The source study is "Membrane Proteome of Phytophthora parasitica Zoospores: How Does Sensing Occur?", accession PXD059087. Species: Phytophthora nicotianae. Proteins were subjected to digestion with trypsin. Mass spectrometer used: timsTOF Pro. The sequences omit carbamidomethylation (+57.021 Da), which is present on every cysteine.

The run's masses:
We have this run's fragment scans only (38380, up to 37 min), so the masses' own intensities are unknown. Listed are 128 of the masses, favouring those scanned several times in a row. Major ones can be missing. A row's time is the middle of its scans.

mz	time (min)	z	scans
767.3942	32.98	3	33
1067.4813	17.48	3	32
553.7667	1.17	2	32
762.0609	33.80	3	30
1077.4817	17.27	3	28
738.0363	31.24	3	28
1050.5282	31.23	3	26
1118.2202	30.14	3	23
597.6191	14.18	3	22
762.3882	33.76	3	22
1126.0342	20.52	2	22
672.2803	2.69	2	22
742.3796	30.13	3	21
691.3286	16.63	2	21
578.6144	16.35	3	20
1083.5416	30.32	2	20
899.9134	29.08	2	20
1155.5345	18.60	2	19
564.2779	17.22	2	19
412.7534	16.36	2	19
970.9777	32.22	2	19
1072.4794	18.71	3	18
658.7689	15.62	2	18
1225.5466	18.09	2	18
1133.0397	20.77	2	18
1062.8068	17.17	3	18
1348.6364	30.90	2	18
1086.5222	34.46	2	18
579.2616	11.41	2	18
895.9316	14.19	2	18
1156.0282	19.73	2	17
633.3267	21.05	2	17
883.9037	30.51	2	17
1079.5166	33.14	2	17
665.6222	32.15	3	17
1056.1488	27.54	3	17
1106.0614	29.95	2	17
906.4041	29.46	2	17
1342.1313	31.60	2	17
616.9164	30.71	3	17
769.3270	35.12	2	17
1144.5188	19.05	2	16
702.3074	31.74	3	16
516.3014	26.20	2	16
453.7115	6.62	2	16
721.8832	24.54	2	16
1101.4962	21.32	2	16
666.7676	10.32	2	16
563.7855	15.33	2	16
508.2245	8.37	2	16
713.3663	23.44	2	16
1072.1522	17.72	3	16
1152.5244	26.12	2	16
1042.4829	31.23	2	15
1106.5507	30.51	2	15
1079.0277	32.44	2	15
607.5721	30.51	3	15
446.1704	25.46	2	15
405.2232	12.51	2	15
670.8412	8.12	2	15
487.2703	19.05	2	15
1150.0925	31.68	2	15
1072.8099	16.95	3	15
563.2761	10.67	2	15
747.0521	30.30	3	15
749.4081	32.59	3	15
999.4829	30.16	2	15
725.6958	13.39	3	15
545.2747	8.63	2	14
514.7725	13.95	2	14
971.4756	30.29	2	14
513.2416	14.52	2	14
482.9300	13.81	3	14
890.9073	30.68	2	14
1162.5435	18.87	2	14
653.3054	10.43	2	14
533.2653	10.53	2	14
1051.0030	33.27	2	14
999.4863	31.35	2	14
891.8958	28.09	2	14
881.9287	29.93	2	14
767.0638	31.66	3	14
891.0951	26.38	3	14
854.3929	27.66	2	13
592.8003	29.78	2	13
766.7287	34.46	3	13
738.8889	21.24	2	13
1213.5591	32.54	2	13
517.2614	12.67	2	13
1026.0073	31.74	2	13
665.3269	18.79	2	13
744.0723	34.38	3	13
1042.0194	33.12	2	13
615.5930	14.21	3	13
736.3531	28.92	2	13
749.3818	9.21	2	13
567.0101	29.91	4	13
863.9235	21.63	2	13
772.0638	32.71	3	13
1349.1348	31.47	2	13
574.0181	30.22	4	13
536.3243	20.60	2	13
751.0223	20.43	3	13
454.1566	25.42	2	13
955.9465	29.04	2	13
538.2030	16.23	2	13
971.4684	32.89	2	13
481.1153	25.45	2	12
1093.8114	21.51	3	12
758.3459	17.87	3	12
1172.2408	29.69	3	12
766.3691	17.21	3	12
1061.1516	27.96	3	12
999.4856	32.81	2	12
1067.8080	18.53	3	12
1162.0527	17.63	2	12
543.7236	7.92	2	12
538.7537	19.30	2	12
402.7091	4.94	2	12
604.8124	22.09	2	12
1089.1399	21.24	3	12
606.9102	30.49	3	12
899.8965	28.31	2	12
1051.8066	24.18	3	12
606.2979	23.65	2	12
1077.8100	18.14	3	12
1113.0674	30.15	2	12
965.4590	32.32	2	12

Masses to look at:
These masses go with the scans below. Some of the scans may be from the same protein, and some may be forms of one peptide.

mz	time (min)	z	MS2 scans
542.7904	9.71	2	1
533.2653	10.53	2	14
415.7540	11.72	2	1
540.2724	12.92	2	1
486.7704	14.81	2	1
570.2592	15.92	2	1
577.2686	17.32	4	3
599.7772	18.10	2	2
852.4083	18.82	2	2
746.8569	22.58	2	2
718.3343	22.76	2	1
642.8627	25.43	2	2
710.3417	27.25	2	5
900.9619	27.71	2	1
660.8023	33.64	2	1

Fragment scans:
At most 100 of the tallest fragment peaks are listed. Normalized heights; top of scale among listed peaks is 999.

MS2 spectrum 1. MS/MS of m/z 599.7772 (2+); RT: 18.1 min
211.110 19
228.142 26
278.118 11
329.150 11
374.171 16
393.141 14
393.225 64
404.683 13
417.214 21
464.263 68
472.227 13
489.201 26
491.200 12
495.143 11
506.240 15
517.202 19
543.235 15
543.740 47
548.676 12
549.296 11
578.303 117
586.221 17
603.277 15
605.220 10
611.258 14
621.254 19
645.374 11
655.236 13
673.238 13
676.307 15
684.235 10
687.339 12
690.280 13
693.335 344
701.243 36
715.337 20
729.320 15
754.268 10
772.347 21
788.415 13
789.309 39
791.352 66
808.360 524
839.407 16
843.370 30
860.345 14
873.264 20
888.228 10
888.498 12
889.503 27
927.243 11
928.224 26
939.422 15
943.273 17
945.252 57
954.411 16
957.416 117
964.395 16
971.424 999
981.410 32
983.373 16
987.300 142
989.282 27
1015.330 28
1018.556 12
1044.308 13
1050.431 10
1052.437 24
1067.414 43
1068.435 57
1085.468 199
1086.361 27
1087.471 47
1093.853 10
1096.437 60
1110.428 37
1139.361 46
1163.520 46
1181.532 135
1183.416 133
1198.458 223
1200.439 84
Fragment matches: 393.225: y3; 464.263: y4; 578.303: y5; 693.335: y6; 808.360: y7; 404.683: y7++; 971.424: y8; 1085.468: y9; 543.235: y9++; 621.254: b5; 676.307: y6-NH3; 1068.435: y9-NH3; 211.110: b2-NH3; 374.171: b3-NH3; 489.201: b4-NH3; 789.309: b7-NH3; 860.345: b8-NH3; 393.141: int NYD
Best hit: LNYDDNAAFR (prob. 99%)

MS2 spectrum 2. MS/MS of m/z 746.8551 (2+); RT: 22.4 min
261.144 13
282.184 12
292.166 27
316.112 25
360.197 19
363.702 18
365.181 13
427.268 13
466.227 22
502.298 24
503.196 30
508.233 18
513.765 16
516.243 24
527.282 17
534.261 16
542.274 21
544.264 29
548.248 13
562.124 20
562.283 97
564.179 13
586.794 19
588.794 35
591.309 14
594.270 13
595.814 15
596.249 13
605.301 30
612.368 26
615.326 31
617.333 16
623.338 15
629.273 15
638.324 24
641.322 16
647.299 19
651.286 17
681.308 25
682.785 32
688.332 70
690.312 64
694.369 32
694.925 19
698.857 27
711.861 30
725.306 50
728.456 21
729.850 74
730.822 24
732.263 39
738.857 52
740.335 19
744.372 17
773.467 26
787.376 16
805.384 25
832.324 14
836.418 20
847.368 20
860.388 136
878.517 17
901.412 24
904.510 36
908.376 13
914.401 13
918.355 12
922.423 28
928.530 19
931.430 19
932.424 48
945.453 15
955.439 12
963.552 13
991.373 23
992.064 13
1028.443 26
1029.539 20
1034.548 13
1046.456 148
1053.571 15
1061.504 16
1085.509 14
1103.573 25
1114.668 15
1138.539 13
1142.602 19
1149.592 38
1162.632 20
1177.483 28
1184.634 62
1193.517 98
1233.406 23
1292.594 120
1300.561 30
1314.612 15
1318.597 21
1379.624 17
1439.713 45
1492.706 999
Fragment matches: 360.197: y3; 534.261: y5; 688.332: y7; 860.388: y9; 931.430: y10; 1046.456: y11; 1193.517: y12; 1292.594: y13; 1379.624: y14; 690.312: y14++; 562.283: b5; 805.384: b8; 1318.597: b14; 516.243: y5-H2O; 914.401: y10-NH3; 1028.443: y11-H2O; 681.308: y14-H2O++; 282.184: b3-H2O; 615.326: b6-H2O; 787.376: b8-H2O; 1300.561: b14-H2O; 1492.706: p
Best hit: ISVFDADGPGSSANR (prob. 99%)

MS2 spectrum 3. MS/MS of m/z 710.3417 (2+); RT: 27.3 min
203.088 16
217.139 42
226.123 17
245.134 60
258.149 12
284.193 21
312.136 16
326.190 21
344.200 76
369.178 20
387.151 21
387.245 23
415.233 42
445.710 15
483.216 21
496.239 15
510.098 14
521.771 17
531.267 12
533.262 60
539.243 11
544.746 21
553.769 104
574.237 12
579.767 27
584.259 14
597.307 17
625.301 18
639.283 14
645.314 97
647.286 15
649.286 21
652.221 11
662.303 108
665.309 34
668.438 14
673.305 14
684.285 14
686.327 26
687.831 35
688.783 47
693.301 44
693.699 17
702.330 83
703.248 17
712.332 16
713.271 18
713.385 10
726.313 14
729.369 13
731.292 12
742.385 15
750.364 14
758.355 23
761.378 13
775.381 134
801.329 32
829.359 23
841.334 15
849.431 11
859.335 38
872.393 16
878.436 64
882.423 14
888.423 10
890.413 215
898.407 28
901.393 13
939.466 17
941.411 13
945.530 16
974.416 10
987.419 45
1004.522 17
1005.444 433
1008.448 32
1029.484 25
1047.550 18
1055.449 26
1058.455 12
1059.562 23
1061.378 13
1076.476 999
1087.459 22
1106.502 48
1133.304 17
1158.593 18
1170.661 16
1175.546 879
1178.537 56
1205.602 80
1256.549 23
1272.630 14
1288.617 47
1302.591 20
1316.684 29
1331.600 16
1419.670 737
Fragment matches: 533.262: y5; 662.303: y6; 775.381: y7; 890.413: y8; 445.710: y8++; 1005.444: y9; 1076.476: y10; 1175.546: y11; 1288.617: y12; 245.134: b2; 344.200: b3; 415.233: b4; 258.149: y2-H2O; 758.355: y7-NH3; 872.393: y8-H2O; 987.419: y9-H2O; 1058.455: y10-H2O; 579.767: y11-NH3++; 326.190: b3-H2O; 217.139: a2; 387.245: a4; 1419.670: p; 387.151: int EDAA
Best hit: MIVADDLEDAAEK (prob. 99%)

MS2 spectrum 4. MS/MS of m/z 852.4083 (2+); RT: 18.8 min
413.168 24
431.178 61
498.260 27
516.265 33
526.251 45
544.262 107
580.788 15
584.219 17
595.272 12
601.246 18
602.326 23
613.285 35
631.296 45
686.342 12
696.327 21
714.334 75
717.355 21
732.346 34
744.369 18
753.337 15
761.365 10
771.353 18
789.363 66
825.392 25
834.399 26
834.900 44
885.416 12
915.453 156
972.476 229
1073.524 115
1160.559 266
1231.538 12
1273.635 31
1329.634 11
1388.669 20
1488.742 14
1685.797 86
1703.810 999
Fragment matches: 602.326: y5; 717.355: y6; 915.453: y8; 972.476: y9; 1073.524: y10; 1160.559: y11; 580.788: y11++; 1273.635: y12; 1388.669: y13; 744.369: y14++; 431.178: b4; 544.262: b5; 631.296: b6; 732.346: b7; 789.363: b8; 1231.538: b12; 413.168: b4-H2O; 526.251: b5-H2O; 613.285: b6-H2O; 714.334: b7-H2O; 771.353: b8-H2O; 516.265: a5; 761.365: a8; 1703.810: p
Best hit: ESVDISTGPTDEQVAR (prob. 99%)

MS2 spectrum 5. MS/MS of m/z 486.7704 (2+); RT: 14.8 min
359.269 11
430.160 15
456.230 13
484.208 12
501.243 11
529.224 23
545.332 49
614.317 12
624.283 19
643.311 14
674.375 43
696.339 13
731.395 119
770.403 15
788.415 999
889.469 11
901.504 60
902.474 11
Fragment matches: 359.269: y3; 545.332: y5; 674.375: y6; 731.395: y7; 788.415: y8; 901.504: y9; 770.403: y8-H2O
Best hit: ALGGEGEVLK (prob. 99%)

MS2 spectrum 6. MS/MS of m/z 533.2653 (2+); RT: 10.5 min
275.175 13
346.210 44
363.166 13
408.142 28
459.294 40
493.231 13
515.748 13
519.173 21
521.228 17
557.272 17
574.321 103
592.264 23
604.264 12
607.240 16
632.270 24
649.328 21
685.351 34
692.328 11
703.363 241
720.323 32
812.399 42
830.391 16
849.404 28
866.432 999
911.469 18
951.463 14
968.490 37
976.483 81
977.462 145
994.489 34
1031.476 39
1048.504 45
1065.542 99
Fragment matches: 275.175: y2; 346.210: y3; 459.294: y4; 574.321: y5; 703.363: y6; 866.432: y7; 994.489: y8; 363.166: b3; 607.240: b5; 720.323: b6; 685.351: y6-H2O; 849.404: y7-NH3; 976.483: y8-H2O; 977.462: y8-NH3; 692.328: a6; 408.142: int YED; 521.228: int YEDI
Best hit: AQYEDIAQK (prob. 99%)

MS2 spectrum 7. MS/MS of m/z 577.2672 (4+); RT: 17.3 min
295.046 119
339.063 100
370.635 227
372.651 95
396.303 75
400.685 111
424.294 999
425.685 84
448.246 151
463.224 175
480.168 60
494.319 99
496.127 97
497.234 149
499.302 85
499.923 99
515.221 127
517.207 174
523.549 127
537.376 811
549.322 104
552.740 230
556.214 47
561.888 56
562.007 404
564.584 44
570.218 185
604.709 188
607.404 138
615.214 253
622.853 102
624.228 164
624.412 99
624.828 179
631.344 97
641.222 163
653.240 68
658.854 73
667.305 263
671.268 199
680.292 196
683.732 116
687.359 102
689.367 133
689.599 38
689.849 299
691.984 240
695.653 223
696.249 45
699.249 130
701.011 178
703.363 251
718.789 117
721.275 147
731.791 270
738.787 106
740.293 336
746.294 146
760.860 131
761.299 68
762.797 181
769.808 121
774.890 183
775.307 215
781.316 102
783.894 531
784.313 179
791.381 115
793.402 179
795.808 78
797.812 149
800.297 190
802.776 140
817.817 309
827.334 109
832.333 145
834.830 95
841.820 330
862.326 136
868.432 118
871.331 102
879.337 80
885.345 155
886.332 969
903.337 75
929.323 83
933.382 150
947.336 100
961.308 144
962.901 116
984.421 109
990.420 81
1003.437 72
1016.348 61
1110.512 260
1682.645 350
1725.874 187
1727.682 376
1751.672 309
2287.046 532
Fragment matches: nothing assigned
Best hit: unidentified

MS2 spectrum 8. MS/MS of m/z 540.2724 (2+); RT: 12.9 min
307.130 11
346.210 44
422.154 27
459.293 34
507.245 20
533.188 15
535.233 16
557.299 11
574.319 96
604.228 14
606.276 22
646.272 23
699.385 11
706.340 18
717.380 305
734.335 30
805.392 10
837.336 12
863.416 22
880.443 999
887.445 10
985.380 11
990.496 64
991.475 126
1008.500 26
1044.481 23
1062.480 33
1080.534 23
Relative to scan 6, this peptide measures about 14.01 Da heavier. Recurring here: that scan's y3, y4 and y5. Shifted by that mass: scan 6's b6 to 734.335, y6 to 717.380, y7 to 880.443, y8 to 1008.500.
Fragment matches: 346.210: y3; 459.293: y4; 574.319: y5; 717.380: y6; 880.443: y7; 1008.500: y8; 734.335: b6; 557.299: y5-NH3; 863.416: y7-NH3; 990.496: y8-H2O; 991.475: y8-NH3; 604.228: b5-NH3; 706.340: a6; 307.130: int YE[+14.0157]; 422.154: int YE[+14.0157]D
Best hit: AQYE[+14.0157]DIAQK (prob. 90%)

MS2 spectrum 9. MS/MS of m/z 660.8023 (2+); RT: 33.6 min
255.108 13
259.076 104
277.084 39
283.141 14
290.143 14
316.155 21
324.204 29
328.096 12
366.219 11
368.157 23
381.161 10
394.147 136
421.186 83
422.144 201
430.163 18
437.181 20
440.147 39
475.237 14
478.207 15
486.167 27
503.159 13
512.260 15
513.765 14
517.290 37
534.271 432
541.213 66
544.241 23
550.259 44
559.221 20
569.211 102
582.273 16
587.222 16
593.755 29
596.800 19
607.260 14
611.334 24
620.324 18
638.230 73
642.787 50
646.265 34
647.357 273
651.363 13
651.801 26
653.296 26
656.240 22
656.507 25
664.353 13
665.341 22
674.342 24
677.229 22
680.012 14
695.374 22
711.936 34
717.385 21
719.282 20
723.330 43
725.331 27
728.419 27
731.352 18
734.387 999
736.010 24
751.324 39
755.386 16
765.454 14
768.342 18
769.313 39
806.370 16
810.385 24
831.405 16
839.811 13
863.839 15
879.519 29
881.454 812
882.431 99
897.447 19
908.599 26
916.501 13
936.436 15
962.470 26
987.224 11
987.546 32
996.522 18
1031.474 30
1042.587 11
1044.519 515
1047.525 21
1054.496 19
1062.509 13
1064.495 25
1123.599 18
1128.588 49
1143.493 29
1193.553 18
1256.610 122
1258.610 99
Fragment matches: 290.143: y2; 421.186: y3; 534.271: y4; 647.357: y5; 734.387: y6; 881.454: y7; 1044.519: y8; 277.084: b2; 440.147: b3; 587.222: b4; 1031.474: b8; 513.765: y8-H2O++; 259.076: b2-H2O; 422.144: b3-H2O; 569.211: b4-H2O; 656.240: b5-H2O; 723.330: b6-CH4SO; 769.313: b6-H2O; 559.221: a4; 651.801: p-H2O++
Best hit: EM[+15.9949]YFSILMDR (prob. 99%)

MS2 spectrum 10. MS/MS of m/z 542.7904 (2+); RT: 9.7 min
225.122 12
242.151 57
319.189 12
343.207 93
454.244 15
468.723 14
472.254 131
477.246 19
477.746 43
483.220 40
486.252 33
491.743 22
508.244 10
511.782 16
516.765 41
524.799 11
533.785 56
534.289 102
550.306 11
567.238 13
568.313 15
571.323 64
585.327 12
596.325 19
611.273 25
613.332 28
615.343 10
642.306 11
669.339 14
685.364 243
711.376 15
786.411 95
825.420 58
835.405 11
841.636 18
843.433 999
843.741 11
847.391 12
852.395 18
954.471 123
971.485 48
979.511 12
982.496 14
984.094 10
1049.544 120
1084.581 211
Fragment matches: 343.207: y3; 472.254: y4; 571.323: y5; 685.364: y6; 786.411: y7; 843.433: y8; 971.485: y9; 486.252: y9++; 242.151: b2; 613.332: b6; 454.244: y4-H2O; 825.420: y8-H2O; 954.471: y9-NH3; 477.246: y9-H2O++; 225.122: b2-NH3; 533.785: p-H2O++; 1084.581: p
Best hit: LQGTNVEPAR (prob. 99%)

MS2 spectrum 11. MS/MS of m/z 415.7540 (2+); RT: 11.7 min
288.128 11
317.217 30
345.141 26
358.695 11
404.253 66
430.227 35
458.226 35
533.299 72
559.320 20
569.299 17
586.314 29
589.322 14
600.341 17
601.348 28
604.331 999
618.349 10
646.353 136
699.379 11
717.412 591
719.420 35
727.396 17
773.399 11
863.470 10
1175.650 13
Fragment matches: 317.217: y3; 404.253: y4; 533.299: y5; 604.331: y6; 717.412: y7; 586.314: y6-H2O; 345.141: int AESG
Best hit: IIAESGIK (prob. 95%)

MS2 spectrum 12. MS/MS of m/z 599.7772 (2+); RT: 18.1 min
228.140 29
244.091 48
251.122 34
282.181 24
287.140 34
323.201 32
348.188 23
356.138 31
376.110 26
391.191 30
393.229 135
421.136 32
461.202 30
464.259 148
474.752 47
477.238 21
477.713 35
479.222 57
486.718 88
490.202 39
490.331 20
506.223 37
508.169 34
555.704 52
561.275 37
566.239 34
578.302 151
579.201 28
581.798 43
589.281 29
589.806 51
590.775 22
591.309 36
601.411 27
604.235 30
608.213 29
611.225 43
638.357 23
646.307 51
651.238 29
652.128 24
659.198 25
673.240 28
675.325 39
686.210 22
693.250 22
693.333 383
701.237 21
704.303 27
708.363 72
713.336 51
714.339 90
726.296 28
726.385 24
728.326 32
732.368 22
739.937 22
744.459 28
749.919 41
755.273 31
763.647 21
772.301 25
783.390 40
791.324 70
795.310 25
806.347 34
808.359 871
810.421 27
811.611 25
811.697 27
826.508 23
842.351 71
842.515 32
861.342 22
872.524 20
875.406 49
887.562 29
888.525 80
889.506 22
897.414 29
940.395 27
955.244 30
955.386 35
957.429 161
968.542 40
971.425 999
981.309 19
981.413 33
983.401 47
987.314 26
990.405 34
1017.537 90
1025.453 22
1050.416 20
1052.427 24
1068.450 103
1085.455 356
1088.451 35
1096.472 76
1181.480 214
The same precursor as scan 1 and at about the same time. Recurring here: scan 1's y3, y4, y5, y6, y7, y8 and y9.
Fragment matches: 393.229: y3; 464.259: y4; 578.302: y5; 693.333: y6; 808.359: y7; 971.425: y8; 1085.455: y9; 391.191: b3; 506.223: b4; 806.347: b7; 561.275: y5-NH3; 675.325: y6-H2O; 791.324: y7-NH3; 1068.450: y9-NH3; 604.235: b5-NH3; 590.775: p-H2O++; 508.169: int NYDD
Best hit: LNYDDNAAFR (prob. 99%)

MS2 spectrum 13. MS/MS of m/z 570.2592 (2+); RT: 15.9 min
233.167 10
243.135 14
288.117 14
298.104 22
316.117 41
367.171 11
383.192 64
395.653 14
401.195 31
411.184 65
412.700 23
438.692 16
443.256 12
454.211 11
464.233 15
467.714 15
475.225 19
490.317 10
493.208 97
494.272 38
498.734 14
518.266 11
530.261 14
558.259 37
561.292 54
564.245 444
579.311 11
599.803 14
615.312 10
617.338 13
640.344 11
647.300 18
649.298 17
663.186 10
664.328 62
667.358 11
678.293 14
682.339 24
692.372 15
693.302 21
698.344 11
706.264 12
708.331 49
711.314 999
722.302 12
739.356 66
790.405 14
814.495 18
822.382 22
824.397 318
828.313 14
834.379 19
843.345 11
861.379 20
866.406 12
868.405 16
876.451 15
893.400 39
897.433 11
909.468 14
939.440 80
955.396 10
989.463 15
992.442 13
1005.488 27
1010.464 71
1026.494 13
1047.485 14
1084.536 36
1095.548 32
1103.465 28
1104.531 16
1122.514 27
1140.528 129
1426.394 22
Fragment matches: 493.208: y4; 564.245: y5; 711.314: y6; 824.397: y7; 412.700: y7++; 1010.464: y9; 316.117: b3; 647.300: b6; 693.302: y6-H2O; 992.442: y9-H2O; 298.104: b3-H2O; 411.184: b4-H2O; 558.259: b5-H2O; 288.117: a3; 243.135: int EI
Best hit: EGEIFACDAK (prob. 99%)

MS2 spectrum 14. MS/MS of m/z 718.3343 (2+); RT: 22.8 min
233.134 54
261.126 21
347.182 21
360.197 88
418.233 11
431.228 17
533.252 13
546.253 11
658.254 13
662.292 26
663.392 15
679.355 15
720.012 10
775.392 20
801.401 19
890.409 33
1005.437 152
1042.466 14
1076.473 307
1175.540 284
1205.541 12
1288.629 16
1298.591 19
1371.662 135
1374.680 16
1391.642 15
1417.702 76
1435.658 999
Against scan 3, the neutral mass is about 15.99 Da heavier. Recurring here: scan 3's y5, y6, y7, y8, y9, y10, y11 and y12. Moved by the same mass: scan 3's b2 to 261.126, b4 to 431.228.
Fragment matches: 418.233: y4; 533.252: y5; 662.292: y6; 775.392: y7; 890.409: y8; 1005.437: y9; 1076.473: y10; 1175.540: y11; 1288.629: y12; 261.126: b2; 360.197: b3; 431.228: b4; 546.253: b5; 233.134: a2; 1435.658: p
Best hit: M[+15.9949]IVADDLEDAAEK (prob. 99%)

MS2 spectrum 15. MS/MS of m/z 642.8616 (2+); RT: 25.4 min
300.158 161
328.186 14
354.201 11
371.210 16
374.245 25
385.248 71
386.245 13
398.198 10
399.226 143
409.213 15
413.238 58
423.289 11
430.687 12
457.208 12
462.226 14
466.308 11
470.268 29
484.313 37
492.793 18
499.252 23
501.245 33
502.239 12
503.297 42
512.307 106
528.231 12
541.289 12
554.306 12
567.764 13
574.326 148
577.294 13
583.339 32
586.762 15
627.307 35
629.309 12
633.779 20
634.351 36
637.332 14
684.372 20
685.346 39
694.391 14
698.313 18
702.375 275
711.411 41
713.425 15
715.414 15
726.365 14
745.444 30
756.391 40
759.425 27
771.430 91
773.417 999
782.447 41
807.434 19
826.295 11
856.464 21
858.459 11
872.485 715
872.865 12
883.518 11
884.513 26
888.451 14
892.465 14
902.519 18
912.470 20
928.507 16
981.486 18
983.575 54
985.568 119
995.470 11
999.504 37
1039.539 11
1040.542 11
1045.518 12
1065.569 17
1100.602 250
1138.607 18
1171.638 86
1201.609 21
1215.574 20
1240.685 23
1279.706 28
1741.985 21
Fragment matches: 374.245: y3; 574.326: y5; 702.375: y6; 773.417: y7; 872.485: y8; 985.568: y9; 1100.602: y10; 1171.638: y11; 300.158: b3; 413.238: b4; 512.307: b5; 583.339: b6; 711.411: b7; 782.447: b8; 1039.539: b10; 1138.607: b11; 684.372: y6-H2O; 685.346: y6-NH3; 756.391: y7-NH3; 385.248: a4; 484.313: a5; 634.351: p-NH3++; 328.186: int DIV; 399.226: int ADIV; 457.208: int QAEQ; 1040.542: b10 isotope
Best hit: IADIVAQAEQVK (prob. 99%)

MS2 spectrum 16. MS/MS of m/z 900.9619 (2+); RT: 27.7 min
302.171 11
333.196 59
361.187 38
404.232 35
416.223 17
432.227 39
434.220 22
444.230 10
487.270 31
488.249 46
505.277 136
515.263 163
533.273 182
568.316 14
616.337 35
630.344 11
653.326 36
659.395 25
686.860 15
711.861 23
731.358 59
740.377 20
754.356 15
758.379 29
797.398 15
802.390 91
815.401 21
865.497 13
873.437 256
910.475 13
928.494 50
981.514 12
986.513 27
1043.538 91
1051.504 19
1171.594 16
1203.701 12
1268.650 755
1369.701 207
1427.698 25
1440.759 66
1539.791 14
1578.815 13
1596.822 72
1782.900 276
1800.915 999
Fragment matches: 616.337: y6; 731.358: y7; 802.390: y8; 873.437: y9; 986.513: y10; 1043.538: y11; 1171.594: y12; 1268.650: y13; 1369.701: y14; 1440.759: y15; 1539.791: y16; 1596.822: y17; 361.187: b4; 432.227: b5; 533.273: b6; 758.379: b8; 815.401: b9; 928.494: b10; 711.861: y15-H2O++; 1578.815: y17-H2O; 515.263: b6-H2O; 740.377: b8-H2O; 797.398: b9-H2O; 910.475: b10-H2O; 981.514: b11-H2O; 404.232: a5; 505.277: a6; 1800.915: p
Best hit: GFGVATPQGIAADTPAEAK (prob. 99%)

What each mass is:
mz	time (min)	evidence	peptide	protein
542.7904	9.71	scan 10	LQGTNVEPAR	Succinate--CoA ligase [ADP-forming] subunit beta, mitochondrial (W2HVT8)
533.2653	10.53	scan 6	AQYEDIAQK	-
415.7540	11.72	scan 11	IIAESGIK	Succinate--CoA ligase [ADP-forming] subunit beta, mitochondrial (W2HVT8)
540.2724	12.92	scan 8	AQYE[+14.0157]DIAQK	-
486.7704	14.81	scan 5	ALGGEGEVLK	Succinate--CoA ligase [ADP-forming] subunit beta, mitochondrial (W2HVT8)
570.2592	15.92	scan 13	EGEIFACDAK	Succinate--CoA ligase [ADP-forming] subunit beta, mitochondrial (W2HVT8)
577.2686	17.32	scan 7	unlabelled	-
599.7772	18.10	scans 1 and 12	LNYDDNAAFR	Succinate--CoA ligase [ADP-forming] subunit beta, mitochondrial (W2HVT8)
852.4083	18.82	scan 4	ESVDISTGPTDEQVAR	Succinate--CoA ligase [ADP-forming] subunit beta, mitochondrial (W2HVT8)
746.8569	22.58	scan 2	ISVFDADGPGSSANR	C2 domain-containing protein (W2JWY2)
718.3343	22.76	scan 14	M[+15.9949]IVADDLEDAAEK	Succinate--CoA ligase [ADP-forming] subunit beta, mitochondrial (W2HVT8)
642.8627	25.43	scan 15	IADIVAQAEQVK	Succinate--CoA ligase [ADP-forming] subunit beta, mitochondrial (W2HVT8)
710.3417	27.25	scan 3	MIVADDLEDAAEK	Succinate--CoA ligase [ADP-forming] subunit beta, mitochondrial (W2HVT8)
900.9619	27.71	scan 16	GFGVATPQGIAADTPAEAK	Succinate--CoA ligase [ADP-forming] subunit beta, mitochondrial (W2HVT8)
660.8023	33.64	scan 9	EM[+15.9949]YFSILMDR	Succinate--CoA ligase [ADP-forming] subunit beta, mitochondrial (W2HVT8)

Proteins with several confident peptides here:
- Scans 1, 3, 4, 5, 9, 10, 11, 12, 13, 14, 15 and 16: 10 peptides of Succinate--CoA ligase [ADP-forming] subunit beta, mitochondrial (L914_20686, W2HVT8). These scans cover residues 38-56, 142-151, 182-197, 201-210, 241-260, 384-393, 395-415 and 419-430 of its 437 residues.